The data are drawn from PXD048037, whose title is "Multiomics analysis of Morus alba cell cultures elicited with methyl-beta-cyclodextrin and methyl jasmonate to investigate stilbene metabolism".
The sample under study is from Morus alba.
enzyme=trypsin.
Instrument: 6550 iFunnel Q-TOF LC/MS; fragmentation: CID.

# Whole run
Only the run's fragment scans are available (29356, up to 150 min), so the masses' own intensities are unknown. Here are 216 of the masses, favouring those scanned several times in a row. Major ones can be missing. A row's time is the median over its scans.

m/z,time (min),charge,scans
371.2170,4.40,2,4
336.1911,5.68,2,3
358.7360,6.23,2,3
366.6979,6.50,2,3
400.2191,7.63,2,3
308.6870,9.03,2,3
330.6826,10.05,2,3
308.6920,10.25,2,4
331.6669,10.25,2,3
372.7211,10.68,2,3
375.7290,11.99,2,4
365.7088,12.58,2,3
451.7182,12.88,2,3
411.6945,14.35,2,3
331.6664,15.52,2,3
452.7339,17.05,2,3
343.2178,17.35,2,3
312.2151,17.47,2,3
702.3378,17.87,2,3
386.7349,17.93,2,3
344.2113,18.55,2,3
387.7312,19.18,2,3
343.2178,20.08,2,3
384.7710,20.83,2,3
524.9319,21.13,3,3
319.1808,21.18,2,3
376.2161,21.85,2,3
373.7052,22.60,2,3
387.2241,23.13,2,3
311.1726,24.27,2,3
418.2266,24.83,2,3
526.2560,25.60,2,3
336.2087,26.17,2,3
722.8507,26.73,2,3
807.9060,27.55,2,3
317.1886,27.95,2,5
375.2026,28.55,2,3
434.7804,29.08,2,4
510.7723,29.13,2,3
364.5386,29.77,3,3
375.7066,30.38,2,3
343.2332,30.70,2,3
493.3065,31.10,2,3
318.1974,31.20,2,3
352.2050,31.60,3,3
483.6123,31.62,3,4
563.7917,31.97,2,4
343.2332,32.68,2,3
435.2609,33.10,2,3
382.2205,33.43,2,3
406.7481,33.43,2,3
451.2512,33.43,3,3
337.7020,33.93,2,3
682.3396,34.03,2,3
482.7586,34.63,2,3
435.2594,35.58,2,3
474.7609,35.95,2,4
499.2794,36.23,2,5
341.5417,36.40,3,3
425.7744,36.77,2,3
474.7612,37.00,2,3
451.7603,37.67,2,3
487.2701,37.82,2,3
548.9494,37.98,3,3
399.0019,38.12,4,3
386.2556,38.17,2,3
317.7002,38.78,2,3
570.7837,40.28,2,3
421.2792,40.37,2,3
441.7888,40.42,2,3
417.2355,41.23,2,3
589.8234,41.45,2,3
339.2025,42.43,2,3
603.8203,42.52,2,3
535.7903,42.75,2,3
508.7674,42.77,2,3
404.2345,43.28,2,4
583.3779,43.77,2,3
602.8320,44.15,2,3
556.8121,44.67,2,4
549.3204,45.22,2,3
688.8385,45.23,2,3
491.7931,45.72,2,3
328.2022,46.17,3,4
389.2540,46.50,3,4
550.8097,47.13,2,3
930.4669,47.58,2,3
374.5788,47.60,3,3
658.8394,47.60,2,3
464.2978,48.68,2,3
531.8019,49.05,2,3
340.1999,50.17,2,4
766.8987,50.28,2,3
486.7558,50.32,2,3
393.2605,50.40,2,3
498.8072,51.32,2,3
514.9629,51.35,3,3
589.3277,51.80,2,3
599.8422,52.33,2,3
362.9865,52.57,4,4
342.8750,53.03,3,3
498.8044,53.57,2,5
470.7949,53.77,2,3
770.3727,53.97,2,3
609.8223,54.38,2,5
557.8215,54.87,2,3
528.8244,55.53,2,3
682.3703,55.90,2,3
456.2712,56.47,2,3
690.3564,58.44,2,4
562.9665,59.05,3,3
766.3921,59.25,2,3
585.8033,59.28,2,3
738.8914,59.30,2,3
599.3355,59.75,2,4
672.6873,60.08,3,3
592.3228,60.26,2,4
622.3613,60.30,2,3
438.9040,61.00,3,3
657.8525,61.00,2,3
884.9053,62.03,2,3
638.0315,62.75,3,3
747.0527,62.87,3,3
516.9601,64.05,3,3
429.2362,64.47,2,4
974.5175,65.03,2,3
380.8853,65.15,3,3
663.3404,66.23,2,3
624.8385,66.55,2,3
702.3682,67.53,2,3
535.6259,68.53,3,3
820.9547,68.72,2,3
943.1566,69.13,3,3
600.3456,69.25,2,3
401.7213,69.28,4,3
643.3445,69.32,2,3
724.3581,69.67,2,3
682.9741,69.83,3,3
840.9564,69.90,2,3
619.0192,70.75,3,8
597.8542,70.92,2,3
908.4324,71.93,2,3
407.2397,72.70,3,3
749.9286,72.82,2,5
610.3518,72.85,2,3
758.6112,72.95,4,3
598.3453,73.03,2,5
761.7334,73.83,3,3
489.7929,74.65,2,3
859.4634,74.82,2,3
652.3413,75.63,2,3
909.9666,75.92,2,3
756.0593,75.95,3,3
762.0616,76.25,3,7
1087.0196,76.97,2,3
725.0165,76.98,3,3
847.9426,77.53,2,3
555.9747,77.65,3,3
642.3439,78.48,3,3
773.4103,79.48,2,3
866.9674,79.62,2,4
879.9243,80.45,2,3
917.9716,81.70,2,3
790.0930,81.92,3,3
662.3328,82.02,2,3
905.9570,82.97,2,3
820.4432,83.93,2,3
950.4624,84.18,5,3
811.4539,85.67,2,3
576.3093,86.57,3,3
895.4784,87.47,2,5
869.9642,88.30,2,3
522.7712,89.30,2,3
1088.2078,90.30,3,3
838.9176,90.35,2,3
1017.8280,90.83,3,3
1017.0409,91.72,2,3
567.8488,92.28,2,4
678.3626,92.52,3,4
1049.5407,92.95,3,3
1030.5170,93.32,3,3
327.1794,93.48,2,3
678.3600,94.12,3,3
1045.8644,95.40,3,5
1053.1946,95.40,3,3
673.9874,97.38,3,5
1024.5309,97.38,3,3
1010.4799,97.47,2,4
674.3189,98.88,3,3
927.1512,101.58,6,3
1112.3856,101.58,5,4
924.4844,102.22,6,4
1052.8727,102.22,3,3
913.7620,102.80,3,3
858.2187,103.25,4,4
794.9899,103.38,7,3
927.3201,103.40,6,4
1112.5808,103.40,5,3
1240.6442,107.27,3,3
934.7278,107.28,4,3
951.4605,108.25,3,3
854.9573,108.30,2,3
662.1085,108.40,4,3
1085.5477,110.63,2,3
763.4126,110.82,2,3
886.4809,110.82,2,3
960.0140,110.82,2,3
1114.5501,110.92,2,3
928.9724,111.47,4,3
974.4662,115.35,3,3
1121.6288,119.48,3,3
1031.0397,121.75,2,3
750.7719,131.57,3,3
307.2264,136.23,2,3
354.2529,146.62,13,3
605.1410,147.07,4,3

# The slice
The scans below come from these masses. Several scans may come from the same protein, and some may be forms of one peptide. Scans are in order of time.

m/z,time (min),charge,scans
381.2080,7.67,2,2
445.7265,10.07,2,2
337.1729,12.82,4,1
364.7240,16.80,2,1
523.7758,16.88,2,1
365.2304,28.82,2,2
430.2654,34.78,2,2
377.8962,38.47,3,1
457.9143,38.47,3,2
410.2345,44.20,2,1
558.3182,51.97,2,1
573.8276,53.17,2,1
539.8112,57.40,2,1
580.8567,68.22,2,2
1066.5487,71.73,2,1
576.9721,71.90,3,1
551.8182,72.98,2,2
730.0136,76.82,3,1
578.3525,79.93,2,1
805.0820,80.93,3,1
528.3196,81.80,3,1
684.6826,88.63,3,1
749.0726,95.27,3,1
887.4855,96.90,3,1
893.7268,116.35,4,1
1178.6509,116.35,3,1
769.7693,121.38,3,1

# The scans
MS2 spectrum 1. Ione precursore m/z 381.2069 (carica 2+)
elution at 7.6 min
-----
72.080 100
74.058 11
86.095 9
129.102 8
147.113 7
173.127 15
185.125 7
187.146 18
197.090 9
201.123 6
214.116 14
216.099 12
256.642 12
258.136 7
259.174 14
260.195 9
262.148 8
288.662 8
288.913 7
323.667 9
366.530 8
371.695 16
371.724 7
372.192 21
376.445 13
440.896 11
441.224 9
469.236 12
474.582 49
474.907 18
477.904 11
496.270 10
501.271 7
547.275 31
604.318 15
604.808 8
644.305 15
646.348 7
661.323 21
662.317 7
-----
Suggested sequence: VNGDISR as its M+1 isotope (likely, 80%) or another sequence or form (unlikely, 20%)
From: Peroxidase (L484_018475, W9SE23, Morus notabilis), if the peptide is right
Fragment matches: 72.080 Imm-V; 86.095 Imm-L/I; 173.127 IS-28 internal; 197.090 b2-17; 201.123 IS internal; 214.116 b2; 262.148 y2; 371.695 prec-18(2+); 372.192 prec-17(2+); 547.275 y5; 644.305 y6-17; 661.323 y6

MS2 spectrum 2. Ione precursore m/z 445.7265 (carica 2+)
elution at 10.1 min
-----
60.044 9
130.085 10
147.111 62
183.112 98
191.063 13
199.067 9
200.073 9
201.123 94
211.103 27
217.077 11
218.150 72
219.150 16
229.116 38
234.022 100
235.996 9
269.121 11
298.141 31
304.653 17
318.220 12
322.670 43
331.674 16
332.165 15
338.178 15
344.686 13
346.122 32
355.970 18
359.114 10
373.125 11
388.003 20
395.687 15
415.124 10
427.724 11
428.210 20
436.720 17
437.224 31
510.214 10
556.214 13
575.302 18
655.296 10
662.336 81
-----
Suggested sequence: EVSEEVAK (probable, 95%)
From: 60S acidic ribosomal protein P0 (L484_026391, W9R644, Morus notabilis)
Fragment matches: 60.044 Imm-S; 130.085 y1-17; 147.111 y1; 201.123 a2; 218.150 y2; 229.116 b2; 298.141 b3-18; 322.670 y6-18(2+); 331.674 y6(2+); 346.122 SEE internal; 436.720 prec-18(2+); 556.214 b5-18; 575.302 y5; 655.296 b6-18; 662.336 y6

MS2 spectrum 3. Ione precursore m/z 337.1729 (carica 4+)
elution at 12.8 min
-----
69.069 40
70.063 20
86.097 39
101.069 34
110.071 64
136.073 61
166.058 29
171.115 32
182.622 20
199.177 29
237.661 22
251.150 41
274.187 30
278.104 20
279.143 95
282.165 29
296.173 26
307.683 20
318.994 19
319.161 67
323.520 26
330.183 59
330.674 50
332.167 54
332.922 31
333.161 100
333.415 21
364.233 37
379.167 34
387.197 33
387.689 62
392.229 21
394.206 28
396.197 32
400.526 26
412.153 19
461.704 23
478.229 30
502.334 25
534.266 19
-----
Suggested sequence: [Formyl]-HLIYQHQHNK (likely, 70%) or another sequence or form (unlikely, 30%)
From: Proteasome subunit beta (L484_022430, W9QSD8, Morus notabilis), if the peptide is right
Fragment matches: 86.097 Imm-L/I; 101.069 Imm-Q; 110.071 Imm-H; 136.073 Imm-Y; 166.058 b1; 251.150 a2; 279.143 b2; 332.167 y5(2+); 332.922 prec-17(4+); 364.233 a3; 387.689 y6-17(2+); 392.229 b3; 394.206 y9(3+); 396.197 y6(2+); 400.526 b9(3+); 534.266 y8(2+)

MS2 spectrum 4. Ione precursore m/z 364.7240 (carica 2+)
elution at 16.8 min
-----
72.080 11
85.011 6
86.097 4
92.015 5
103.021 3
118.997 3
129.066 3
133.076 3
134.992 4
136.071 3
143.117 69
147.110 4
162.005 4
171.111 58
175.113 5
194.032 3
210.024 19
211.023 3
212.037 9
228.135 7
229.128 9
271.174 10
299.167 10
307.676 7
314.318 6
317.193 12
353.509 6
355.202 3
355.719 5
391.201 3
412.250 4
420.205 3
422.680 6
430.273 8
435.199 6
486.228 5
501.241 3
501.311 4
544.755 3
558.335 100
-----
Suggested sequence: AVGAIAAR (probable, 90%)
From: Peroxisomal and mitochondrial division factor 2 (L484_021397, W9RHF1, Morus notabilis)
Fragment matches: 72.080 Imm-V; 86.097 Imm-L/I; 129.066 GA internal; 143.117 a2; 171.111 b2; 228.135 b3; 229.128 y2-17; 271.174 a4; 299.167 b4; 317.193 y3; 355.719 prec-18(2+); 412.250 b5; 430.273 y4; 501.311 y5; 558.335 y6

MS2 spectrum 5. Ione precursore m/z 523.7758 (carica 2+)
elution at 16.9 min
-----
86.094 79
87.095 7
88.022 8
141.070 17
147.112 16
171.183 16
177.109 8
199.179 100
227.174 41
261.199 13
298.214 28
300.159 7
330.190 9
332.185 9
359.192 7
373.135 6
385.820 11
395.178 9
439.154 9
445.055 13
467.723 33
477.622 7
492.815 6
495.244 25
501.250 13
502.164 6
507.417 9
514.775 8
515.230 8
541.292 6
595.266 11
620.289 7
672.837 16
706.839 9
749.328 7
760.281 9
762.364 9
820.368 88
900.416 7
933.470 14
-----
Suggested sequence: LLAENEETK (probable, 90%)
From: Peroxisomal and mitochondrial division factor 2 (L484_021397, W9RHF1, Morus notabilis)
Fragment matches: 86.094 Imm-L/I; 147.112 y1; 199.179 a2; 227.174 b2; 298.214 b3; 359.192 y3-18; 373.135 ENE internal; 514.775 prec-18(2+); 541.292 b5; 620.289 y5; 749.328 y6; 820.368 y7; 900.416 b8

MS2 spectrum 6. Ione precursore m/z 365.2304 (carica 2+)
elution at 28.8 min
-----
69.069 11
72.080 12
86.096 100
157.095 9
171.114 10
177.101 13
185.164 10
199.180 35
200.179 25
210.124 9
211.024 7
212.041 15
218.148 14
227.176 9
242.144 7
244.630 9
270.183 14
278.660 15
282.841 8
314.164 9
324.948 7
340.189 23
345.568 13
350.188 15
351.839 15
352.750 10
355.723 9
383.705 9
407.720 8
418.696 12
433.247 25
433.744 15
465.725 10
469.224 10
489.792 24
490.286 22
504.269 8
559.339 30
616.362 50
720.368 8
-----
Suggested sequence: IGVLEAK (probable, 85%) or another sequence or form (unlikely, 15%)
From: Peroxisomal and mitochondrial division factor 2 (L484_021397, W9RHF1, Morus notabilis)
Fragment matches: 72.080 Imm-V; 86.096 Imm-L/I; 171.114 b2; 218.148 y2; 270.183 b3; 559.339 y5; 616.362 y6

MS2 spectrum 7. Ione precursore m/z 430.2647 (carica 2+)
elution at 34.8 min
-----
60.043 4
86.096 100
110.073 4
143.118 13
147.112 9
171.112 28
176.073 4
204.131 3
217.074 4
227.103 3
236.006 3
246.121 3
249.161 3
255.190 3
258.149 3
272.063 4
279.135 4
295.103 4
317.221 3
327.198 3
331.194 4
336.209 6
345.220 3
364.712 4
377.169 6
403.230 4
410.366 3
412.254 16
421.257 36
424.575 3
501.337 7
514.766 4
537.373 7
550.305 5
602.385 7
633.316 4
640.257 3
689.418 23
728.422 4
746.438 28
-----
Suggested sequence: LGSTAIGLK (confident, 99%)
From: Proteasome subunit alpha type (L484_024735, W9RD00, Morus notabilis)
Fragment matches: 86.096 Imm-L/I; 143.118 a2; 147.112 y1; 171.112 b2; 258.149 b3; 317.221 y3; 336.209 y7-18(2+); 364.712 y8-18(2+); 421.257 prec-18(2+); 501.337 y5; 602.385 y6; 689.418 y7; 728.422 y8-18; 746.438 y8

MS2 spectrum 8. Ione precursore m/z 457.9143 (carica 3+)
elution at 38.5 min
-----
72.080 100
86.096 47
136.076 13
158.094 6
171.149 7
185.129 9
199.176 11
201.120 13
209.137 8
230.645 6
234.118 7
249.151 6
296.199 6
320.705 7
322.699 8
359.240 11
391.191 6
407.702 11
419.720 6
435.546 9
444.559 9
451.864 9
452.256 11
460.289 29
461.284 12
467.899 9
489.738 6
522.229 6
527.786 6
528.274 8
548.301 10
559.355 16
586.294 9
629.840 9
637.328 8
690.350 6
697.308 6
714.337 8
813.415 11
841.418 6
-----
Suggested sequence: unassigned

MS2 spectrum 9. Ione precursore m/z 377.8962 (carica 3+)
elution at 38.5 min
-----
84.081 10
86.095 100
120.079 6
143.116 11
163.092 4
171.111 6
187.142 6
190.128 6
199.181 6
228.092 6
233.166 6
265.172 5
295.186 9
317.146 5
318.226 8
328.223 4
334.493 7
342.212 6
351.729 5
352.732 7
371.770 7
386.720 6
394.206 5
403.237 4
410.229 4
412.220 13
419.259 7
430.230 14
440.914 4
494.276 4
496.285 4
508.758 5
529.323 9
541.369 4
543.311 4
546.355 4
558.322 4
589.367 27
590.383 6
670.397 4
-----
Suggested sequence: LGSTAIGLKTK[Carbamyl] (unlikely, 30%) or another sequence or form (likely, 70%)
From: Proteasome subunit alpha type (L484_024735, W9RD00, Morus notabilis), if the peptide is right
Fragment matches: 84.081 Imm-K-17; 86.095 Imm-L/I; 143.116 a2; 171.111 b2; 295.186 y5(2+); 317.146 GSTA internal; 351.729 y6(2+); 412.220 b5-18; 419.259 y3; 430.230 b5; 543.311 b6; 589.367 y5

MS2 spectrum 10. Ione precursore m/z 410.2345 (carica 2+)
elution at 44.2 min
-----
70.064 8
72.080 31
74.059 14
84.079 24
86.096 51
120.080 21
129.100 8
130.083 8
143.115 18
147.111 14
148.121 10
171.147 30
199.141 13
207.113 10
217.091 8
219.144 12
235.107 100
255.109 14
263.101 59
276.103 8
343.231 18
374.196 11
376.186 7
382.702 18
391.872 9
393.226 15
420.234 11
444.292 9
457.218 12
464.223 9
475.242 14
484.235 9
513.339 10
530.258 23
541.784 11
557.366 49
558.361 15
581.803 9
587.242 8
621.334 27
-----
Suggested sequence: DFLTPVK (likely, 65%) or another sequence or form (unlikely, 35%)
From: Nuclear pore complex protein NUP35 (L484_026260, W9RV02, Morus notabilis), if the peptide is right
Fragment matches: 70.064 Imm-P; 72.080 Imm-V; 74.059 Imm-T; 84.079 Imm-K-17; 86.096 Imm-L/I; 120.080 Imm-F; 129.100 y1-18; 130.083 y1-17; 147.111 y1; 235.107 a2; 263.101 b2; 343.231 y3; 376.186 b3; 557.366 y5

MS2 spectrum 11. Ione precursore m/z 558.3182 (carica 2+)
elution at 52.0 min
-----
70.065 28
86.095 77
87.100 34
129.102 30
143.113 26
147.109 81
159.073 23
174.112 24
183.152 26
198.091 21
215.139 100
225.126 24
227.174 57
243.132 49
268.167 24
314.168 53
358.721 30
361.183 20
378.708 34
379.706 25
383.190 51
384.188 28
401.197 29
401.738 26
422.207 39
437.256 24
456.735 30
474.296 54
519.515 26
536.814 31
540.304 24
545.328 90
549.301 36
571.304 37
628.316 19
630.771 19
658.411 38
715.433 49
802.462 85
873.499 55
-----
Suggested sequence: ELASGLAEVVK (confident, 99%)
From: 3-dehydroquinate synthase, chloroplastic (L484_026650, W9SKI7, Morus notabilis)
Fragment matches: 86.095 Imm-L/I; 129.102 y1-18; 215.139 a2; 225.126 b2-18; 243.132 b2; 314.168 b3; 383.190 b4-18; 401.197 b4; 401.738 y8(2+); 437.256 y9(2+); 474.296 y4; 545.328 y5; 571.304 b6; 658.411 y6; 715.433 y7; 802.462 y8; 873.499 y9

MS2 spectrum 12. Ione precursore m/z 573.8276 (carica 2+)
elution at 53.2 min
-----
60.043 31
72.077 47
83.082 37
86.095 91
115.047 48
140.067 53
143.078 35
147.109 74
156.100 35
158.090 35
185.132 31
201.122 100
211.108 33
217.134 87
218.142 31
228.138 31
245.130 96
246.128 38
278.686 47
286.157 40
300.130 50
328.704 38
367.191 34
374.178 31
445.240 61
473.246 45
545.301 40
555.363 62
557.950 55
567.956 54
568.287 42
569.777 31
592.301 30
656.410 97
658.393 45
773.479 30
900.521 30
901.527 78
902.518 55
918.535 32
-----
Suggested sequence: EVYVTPAVLR (probable, 90%)
From: Protein mago nashi-like protein (L484_017223, W9R3J9, Morus notabilis)
Fragment matches: 86.095 Imm-L/I; 158.090 y1-17; 201.122 a2; 211.108 b2-18; 328.704 y6(2+); 374.178 b3-18; 473.246 b4-18; 555.363 y5; 592.301 b5; 656.410 y6; 900.521 y8-18; 901.527 y8-17; 918.535 y8

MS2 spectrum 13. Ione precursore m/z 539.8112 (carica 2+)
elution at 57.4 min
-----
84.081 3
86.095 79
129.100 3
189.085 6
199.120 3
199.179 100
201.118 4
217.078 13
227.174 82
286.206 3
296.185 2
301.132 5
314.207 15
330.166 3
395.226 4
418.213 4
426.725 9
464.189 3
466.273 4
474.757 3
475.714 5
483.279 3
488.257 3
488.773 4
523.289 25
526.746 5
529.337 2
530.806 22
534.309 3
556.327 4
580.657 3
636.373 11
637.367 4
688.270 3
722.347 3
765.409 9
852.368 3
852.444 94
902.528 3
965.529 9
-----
Suggested sequence: LLSELGATFK (confident, 99%)
From: Glutaredoxin (L484_020532, W9SBA6, Morus notabilis)
Fragment matches: 84.081 Imm-K-17; 86.095 Imm-L/I; 199.179 a2; 227.174 b2; 314.207 b3; 330.166 LSE internal; 395.226 y3; 418.213 y8-17(2+); 426.725 y8(2+); 466.273 y4; 474.757 y9-17(2+); 523.289 y5; 530.806 prec-18(2+); 556.327 b5; 636.373 y6; 765.409 y7; 852.444 y8; 965.529 y9

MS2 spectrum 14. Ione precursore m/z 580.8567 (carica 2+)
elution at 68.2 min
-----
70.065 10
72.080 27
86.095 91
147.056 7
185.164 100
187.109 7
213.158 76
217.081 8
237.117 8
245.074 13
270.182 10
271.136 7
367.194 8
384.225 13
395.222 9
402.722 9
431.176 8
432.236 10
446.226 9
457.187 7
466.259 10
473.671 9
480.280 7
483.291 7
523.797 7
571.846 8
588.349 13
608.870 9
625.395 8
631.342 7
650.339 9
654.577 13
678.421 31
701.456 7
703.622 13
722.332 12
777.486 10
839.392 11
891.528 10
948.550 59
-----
Suggested sequence: LVGNVGLIFTK (confident, 99%)
From: 60S acidic ribosomal protein P0 (L484_026391, W9R644, Morus notabilis)
Fragment matches: 72.080 Imm-V; 86.095 Imm-L/I; 185.164 a2; 213.158 b2; 270.182 b3; 367.194 b4-17; 384.225 b4; 395.222 y3; 466.259 b5-17; 483.291 b5; 571.846 prec-18(2+); 678.421 y6; 777.486 y7; 891.528 y8; 948.550 y9

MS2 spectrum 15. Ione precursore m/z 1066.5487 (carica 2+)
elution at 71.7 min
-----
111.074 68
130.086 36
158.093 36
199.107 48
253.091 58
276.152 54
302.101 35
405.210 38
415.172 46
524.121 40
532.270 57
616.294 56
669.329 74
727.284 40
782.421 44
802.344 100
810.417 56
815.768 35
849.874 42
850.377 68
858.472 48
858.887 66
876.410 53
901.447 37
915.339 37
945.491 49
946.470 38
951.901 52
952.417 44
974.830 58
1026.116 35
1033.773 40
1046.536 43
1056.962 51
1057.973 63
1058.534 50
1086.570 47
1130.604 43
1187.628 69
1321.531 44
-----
Suggested sequence: VAPTYHLYTPSEVEAVISR (probable, 90%)
From: Proteasome subunit alpha type (L484_024735, W9RD00, Morus notabilis)
Fragment matches: 158.093 y1-17; 532.270 b5; 669.329 b6; 782.421 b7; 945.491 b8; 1046.536 b9; 1086.570 y10; 1187.628 y11

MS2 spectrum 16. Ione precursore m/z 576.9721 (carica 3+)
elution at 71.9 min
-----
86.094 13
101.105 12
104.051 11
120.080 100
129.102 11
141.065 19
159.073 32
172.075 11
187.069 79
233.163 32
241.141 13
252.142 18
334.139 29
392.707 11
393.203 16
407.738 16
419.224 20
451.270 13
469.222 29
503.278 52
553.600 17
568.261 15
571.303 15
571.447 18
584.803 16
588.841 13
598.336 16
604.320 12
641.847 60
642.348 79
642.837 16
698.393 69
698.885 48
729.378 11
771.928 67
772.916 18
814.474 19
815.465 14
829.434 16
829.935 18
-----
Suggested sequence: ADFISLHMPLTPATSK (confident, 99%)
From: D-3-phosphoglycerate dehydrogenase (L484_004985, W9S6H0, Morus notabilis)
Fragment matches: 86.094 Imm-L/I; 104.051 Imm-M; 120.080 Imm-F; 129.102 y1-18; 187.069 b2; 252.142 y5(2+); 334.139 b3; 392.707 b7(2+); 407.738 y8(2+); 451.270 ISLH internal; 469.222 SLHM internal; 503.278 y5; 571.303 prec-17(3+); 598.336 y11(2+); 604.320 y6; 641.847 y12(2+); 642.348 y12(2+) iso1; 698.393 y13(2+); 771.928 y14(2+); 814.474 y8; 829.434 y15(2+); 829.935 y15(2+) iso1

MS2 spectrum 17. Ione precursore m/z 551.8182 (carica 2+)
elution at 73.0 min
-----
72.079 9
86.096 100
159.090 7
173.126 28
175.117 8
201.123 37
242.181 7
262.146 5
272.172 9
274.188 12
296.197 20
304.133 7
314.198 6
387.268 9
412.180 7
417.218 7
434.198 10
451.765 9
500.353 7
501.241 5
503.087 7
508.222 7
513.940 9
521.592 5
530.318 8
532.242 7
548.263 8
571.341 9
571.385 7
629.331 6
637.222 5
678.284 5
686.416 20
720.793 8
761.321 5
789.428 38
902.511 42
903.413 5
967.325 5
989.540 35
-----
Suggested sequence: ISLCDALIVR (confident, 99%)
From: a variant or close relative of D-3-phosphoglycerate dehydrogenase (L484_004985, W9S6H0, Morus notabilis)
Fragment matches: 72.079 Imm-V; 86.096 Imm-L/I; 173.126 a2; 175.117 y1; 201.123 b2; 274.188 y2; 296.197 b3-18; 304.133 SLC internal; 387.268 y3; 417.218 b4; 451.765 y8(2+); 500.353 y4; 532.242 b5; 571.385 y5; 686.416 y6; 789.428 y7; 902.511 y8; 989.540 y9

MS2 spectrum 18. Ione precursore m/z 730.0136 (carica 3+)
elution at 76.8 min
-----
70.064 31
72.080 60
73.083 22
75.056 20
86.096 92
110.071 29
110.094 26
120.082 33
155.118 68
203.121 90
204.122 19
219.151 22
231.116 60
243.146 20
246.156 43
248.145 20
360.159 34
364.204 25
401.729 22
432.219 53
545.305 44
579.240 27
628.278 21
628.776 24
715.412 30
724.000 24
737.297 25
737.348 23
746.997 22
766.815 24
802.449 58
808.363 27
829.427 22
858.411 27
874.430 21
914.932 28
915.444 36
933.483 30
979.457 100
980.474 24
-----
Suggested sequence: VMEIDEHIGC[Carbamidomethyl]AMSGLIADAR (probable, 90%)
From: Proteasome subunit alpha type (L484_024735, W9RD00, Morus notabilis)
Fragment matches: 72.080 Imm-V; 86.096 Imm-L/I; 110.071 Imm-H; 203.121 a2; 231.116 b2; 246.156 y2; 360.159 b3; 401.729 y8(2+); 432.219 y4; 545.305 y5; 628.278 b11(2+); 628.776 b11(2+) iso1; 715.412 y7; 724.000 prec-18(3+); 802.449 y8; 858.411 y16(2+); 914.932 y17(2+); 933.483 y9; 979.457 y18(2+)

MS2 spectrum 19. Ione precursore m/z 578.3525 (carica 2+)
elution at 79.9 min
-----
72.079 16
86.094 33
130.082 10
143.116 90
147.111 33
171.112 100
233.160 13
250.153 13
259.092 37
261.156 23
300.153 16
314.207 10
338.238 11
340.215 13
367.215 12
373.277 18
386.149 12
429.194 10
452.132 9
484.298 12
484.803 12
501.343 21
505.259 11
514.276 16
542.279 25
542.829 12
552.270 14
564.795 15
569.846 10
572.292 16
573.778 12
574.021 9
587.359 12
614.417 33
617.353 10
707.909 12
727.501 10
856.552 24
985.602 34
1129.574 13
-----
Suggested sequence: AVEELLALIGK (confident, 99%)
From: Cytochrome P450 93A1 (L484_015148, W9SVJ3, Morus notabilis)
Fragment matches: 72.079 Imm-V; 86.094 Imm-L/I; 143.116 a2; 147.111 y1; 171.112 b2; 259.092 EE internal; 300.153 b3; 429.194 b4; 484.298 y9-18(2+); 484.803 y9-18(2+) iso1; 501.343 y5; 542.279 b5; 542.829 y10(2+); 614.417 y6; 727.501 y7; 856.552 y8

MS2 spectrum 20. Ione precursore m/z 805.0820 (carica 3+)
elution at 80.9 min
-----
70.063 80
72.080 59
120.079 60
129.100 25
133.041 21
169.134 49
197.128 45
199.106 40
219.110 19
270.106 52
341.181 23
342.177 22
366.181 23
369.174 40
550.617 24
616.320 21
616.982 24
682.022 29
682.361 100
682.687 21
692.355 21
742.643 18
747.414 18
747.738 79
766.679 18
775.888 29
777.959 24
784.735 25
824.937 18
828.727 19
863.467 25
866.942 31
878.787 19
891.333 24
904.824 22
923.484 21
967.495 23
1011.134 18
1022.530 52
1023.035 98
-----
Suggested sequence: FAFLSLGRPEYLQDNDIVASR as its M+2 isotope (unlikely, 30%) or FAFLSLGRPEYLQDN[Deamidated]DIVASR as its M+1 isotope (unlikely, 5%) or another sequence or form (likely, 65%)
A deamidated peptide is hard to tell from a heavier isotope of the unmodified one.
From: ubiquitinyl hydrolase 1 (L484_020225, W9RMK9, Morus notabilis), if the peptide is right
Fragment matches (best match): 70.063 Imm-P; 72.080 Imm-V; 120.079 Imm-F; 219.110 b2; 366.181 b3; 866.942 y15(2+); 923.484 y16(2+)

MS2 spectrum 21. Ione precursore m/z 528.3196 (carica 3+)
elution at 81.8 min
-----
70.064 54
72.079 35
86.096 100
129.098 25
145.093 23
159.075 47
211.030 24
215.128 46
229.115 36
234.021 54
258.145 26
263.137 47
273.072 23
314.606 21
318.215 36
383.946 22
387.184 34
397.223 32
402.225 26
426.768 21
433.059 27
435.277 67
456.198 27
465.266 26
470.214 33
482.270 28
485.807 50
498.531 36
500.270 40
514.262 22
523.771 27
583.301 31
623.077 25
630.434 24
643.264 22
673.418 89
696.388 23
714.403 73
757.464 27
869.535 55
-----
Suggested sequence: GTVEIITPVELIK[Carbamyl]K (possible, 60%) or GTVEIITPVELIKK[Carbamyl] (unlikely, 30%)
These differ only in where the modification sits.
From: 60S acidic ribosomal protein P0 (L484_026391, W9R644, Morus notabilis)
Fragment matches (best match): 70.064 Imm-P; 72.079 Imm-V; 86.096 Imm-L/I; 159.075 b2; 258.145 b3; 318.215 y2; 387.184 b4; 426.768 y7-17(2+); 435.277 y7(2+); 482.270 b5-18; 485.807 y8(2+); 500.270 b5; 673.418 y5; 696.388 b7-18; 714.403 b7; 869.535 y7

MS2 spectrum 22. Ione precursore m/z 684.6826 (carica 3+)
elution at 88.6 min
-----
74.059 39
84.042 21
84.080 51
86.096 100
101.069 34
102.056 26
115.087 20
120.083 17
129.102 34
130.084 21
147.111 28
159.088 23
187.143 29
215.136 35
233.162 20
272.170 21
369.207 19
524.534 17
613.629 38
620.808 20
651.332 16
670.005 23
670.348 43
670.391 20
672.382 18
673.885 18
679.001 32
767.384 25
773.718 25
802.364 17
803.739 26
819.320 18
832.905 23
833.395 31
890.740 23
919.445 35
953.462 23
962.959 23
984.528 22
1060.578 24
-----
Suggested sequence: unknown

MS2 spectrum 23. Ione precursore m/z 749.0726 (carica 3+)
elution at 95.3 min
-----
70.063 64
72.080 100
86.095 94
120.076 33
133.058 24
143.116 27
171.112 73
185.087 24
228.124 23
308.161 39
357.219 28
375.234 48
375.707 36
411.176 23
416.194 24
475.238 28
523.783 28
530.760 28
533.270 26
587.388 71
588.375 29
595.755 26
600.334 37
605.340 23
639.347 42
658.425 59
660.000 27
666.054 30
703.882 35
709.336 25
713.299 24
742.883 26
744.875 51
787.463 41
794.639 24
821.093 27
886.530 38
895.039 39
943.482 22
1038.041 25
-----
Suggested sequence: VAPTYHLYTPSEVEAVISRL (probable, 90%)
From: Proteasome subunit alpha type (L484_024735, W9RD00, Morus notabilis)
Fragment matches: 70.063 Imm-P; 72.080 Imm-V; 86.095 Imm-L/I; 143.116 a2; 171.112 b2; 357.219 y3-18; 375.234 y3; 587.388 y5; 600.334 y11(2+); 658.425 y6; 787.463 y7; 886.530 y8; 1038.041 y18(2+)

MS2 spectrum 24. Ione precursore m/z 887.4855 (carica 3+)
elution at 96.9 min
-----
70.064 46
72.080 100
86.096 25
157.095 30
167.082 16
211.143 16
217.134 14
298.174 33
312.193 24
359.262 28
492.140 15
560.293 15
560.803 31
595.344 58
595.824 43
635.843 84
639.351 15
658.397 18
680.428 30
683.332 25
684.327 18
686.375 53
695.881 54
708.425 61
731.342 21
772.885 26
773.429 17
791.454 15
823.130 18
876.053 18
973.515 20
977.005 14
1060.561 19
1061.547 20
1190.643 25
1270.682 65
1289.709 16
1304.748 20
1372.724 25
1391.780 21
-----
Suggested sequence: SPSPLLLPAQDAVTPLSEADAIDLVK (probable, 90%)
From: Proteasome subunit beta (L484_022430, W9QSD8, Morus notabilis)
Fragment matches: 70.064 Imm-P; 72.080 Imm-V; 86.096 Imm-L/I; 157.095 a2; 167.082 b2-18; 211.143 PL internal; 298.174 SPL internal; 312.193 TPL internal; 359.262 y3; 595.344 b6; 635.843 y12(2+); 658.397 y6; 680.428 a7; 686.375 y13(2+); 708.425 b7; 773.429 y7; 973.515 y9; 977.005 y19(2+); 1060.561 y10; 1190.643 b12; 1270.682 y12; 1289.709 b13; 1372.724 b14-18

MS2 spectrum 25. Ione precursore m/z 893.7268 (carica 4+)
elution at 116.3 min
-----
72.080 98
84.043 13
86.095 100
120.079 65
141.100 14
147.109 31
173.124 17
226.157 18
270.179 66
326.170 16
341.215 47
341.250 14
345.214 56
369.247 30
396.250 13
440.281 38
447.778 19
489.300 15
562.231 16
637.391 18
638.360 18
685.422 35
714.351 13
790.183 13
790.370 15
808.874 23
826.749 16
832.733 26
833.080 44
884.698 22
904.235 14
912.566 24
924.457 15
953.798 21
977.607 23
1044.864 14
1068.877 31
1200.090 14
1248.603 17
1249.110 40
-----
Suggested sequence: VGLVAPIDVIVPPGNTGLDPSQTSFFQVLNIPTK and a potassium ion in place of a proton (+37.956 Da), position not fixed by the fragments (possible, 40%) or another sequence or form (possible, 60%)
From: 60S acidic ribosomal protein P0 (L484_026391, W9R644, Morus notabilis), if the peptide is right
Fragment matches: 72.080 Imm-V; 84.043 Imm-Q-17; 86.095 Imm-L/I; 120.079 Imm-F; 270.179 b3; 326.170 PID internal; 341.215 QVL internal; 345.214 y3; 369.247 b4; 440.281 b5; 447.778 y8-18(2+); 637.391 PIDVIV internal; 638.360 y11-18(2+); 685.422 y6; 912.566 y8; 977.607 b10; 1200.090 y22(2+); 1248.603 y23(2+); 1249.110 y23(2+) iso1

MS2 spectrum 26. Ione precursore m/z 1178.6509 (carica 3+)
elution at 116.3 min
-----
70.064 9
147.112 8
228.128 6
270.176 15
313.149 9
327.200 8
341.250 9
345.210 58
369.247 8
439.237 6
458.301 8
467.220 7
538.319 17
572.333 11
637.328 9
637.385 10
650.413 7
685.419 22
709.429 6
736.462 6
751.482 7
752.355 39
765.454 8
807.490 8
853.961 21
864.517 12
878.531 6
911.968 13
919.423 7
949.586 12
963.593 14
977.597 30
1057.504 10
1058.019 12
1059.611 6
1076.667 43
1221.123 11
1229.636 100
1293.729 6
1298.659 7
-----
Suggested sequence: VGLVAPIDVIVPPGNTGLDPSQTSFFQVLNIPTK (probable, 90%)
From: 60S acidic ribosomal protein P0 (L484_026391, W9R644, Morus notabilis)
Fragment matches: 70.064 Imm-P; 147.112 y1; 270.176 b3; 313.149 PSQ internal; 327.200 y3-18; 341.250 a4; 345.210 y3; 369.247 b4; 458.301 y4; 467.220 PPGNT internal; 538.319 PIDVI internal; 572.333 y5; 637.385 PIDVIV internal; 650.413 b7; 685.419 y6; 765.454 b8; 853.961 y15(2+); 864.517 b9; 977.597 b10; 1059.611 y9; 1076.667 b11; 1221.123 y23-17(2+); 1229.636 y23(2+); 1293.729 y11

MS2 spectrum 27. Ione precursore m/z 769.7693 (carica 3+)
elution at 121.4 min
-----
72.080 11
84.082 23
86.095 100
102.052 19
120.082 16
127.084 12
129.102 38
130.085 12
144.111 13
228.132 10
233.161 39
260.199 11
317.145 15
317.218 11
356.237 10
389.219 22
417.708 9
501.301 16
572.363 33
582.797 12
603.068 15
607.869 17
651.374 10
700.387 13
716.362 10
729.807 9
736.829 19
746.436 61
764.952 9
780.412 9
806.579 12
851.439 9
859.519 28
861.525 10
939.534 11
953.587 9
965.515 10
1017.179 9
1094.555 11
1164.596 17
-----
Suggested sequence: LFQVEYAIEAIK[Carbamyl]LGSTAIGLK (possible, 40%) or another sequence or form (possible, 60%)
From: Proteasome subunit alpha type (L484_024735, W9RD00, Morus notabilis), if the peptide is right
Fragment matches: 72.080 Imm-V; 84.082 Imm-K-17; 86.095 Imm-L/I; 120.082 Imm-F; 129.102 y1-18; 130.085 y1-17; 233.161 a2; 260.199 y2; 317.145 GSTA internal; 317.218 y3; 389.219 b3; 572.363 y11(2+); 607.869 y12(2+); 746.436 y8; 851.439 b7; 859.519 y9; 1164.596 b10

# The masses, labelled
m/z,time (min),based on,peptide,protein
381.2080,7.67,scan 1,VNGDISR as its M+1 isotope (uncertain),"Peroxidase (W9SE23), if the peptide is right"
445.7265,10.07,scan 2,EVSEEVAK,60S acidic ribosomal protein P0 (W9R644)
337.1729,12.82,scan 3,[Formyl]-HLIYQHQHNK (uncertain),"Proteasome subunit beta (W9QSD8), if the peptide is right"
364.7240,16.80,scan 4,AVGAIAAR,Peroxisomal and mitochondrial division factor 2 (W9RHF1)
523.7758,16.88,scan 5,LLAENEETK,Peroxisomal and mitochondrial division factor 2 (W9RHF1)
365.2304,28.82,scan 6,IGVLEAK,Peroxisomal and mitochondrial division factor 2 (W9RHF1)
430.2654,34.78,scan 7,LGSTAIGLK,Proteasome subunit alpha type (W9RD00)
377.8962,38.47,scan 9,LGSTAIGLKTK[Carbamyl] (only a guess),"Proteasome subunit alpha type (W9RD00), if the peptide is right"
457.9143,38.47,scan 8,unlabelled,-
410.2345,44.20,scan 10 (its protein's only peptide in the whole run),DFLTPVK (uncertain),"Nuclear pore complex protein NUP35 (W9RV02), if the peptide is right (rests on one peptide)"
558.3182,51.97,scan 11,ELASGLAEVVK,"3-dehydroquinate synthase, chloroplastic (W9SKI7)"
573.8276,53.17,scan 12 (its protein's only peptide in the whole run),EVYVTPAVLR,Protein mago nashi-like protein (W9R3J9) (rests on one peptide)
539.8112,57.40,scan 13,LLSELGATFK,Glutaredoxin (W9SBA6)
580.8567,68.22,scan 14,LVGNVGLIFTK,60S acidic ribosomal protein P0 (W9R644)
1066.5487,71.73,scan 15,VAPTYHLYTPSEVEAVISR,Proteasome subunit alpha type (W9RD00)
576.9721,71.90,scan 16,ADFISLHMPLTPATSK,D-3-phosphoglycerate dehydrogenase (W9S6H0)
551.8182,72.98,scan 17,ISLCDALIVR,a variant or close relative of D-3-phosphoglycerate dehydrogenase (W9S6H0)
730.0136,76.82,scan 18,VMEIDEHIGC[Carbamidomethyl]AMSGLIADAR,Proteasome subunit alpha type (W9RD00)
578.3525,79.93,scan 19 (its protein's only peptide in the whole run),AVEELLALIGK,Cytochrome P450 93A1 (W9SVJ3) (rests on one peptide)
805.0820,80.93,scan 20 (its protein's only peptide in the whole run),FAFLSLGRPEYLQDNDIVASR as its M+2 isotope (only a guess),"ubiquitinyl hydrolase 1 (W9RMK9), if the peptide is right (rests on one peptide)"
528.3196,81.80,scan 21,GTVEIITPVELIK[Carbamyl]K (site uncertain),60S acidic ribosomal protein P0 (W9R644)
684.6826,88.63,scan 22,unlabelled,-
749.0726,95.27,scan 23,VAPTYHLYTPSEVEAVISRL,Proteasome subunit alpha type (W9RD00)
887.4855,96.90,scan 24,SPSPLLLPAQDAVTPLSEADAIDLVK,Proteasome subunit beta (W9QSD8)
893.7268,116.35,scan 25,VGLVAPIDVIVPPGNTGLDPSQTSFFQVLNIPTK + a potassium ion in place of a proton (+37.956 Da) (site open) (only a guess),"60S acidic ribosomal protein P0 (W9R644), if the peptide is right"
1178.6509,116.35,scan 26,VGLVAPIDVIVPPGNTGLDPSQTSFFQVLNIPTK,60S acidic ribosomal protein P0 (W9R644)
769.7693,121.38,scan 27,LFQVEYAIEAIK[Carbamyl]LGSTAIGLK (only a guess),"Proteasome subunit alpha type (W9RD00), if the peptide is right"

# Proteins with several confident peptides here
- Scans 2, 14, 21 and 26: 4 peptides of 60S acidic ribosomal protein P0 (L484_026391, W9R644, Morus notabilis). These scans cover residues 85-95, 100-107, 116-149 and 153-166 of its 320 residues. Scan 25 may belong here too.
- Scans 4, 5 and 6: 3 peptides of Peroxisomal and mitochondrial division factor 2 (L484_021397, W9RHF1, Morus notabilis). These scans cover residues 25-33, 73-80 and 151-157 of its 294 residues.
- Scans 7, 15, 18 and 23: 4 peptides of Proteasome subunit alpha type (L484_024735, W9RD00, Morus notabilis). These scans cover residues 43-51, 77-96 and 228-247 of its 247 residues. Scans 9 and 27 may belong here too.
- Scans 16 and 17: 2 peptides of D-3-phosphoglycerate dehydrogenase (L484_004985, W9S6H0, Morus notabilis) or of its close relatives.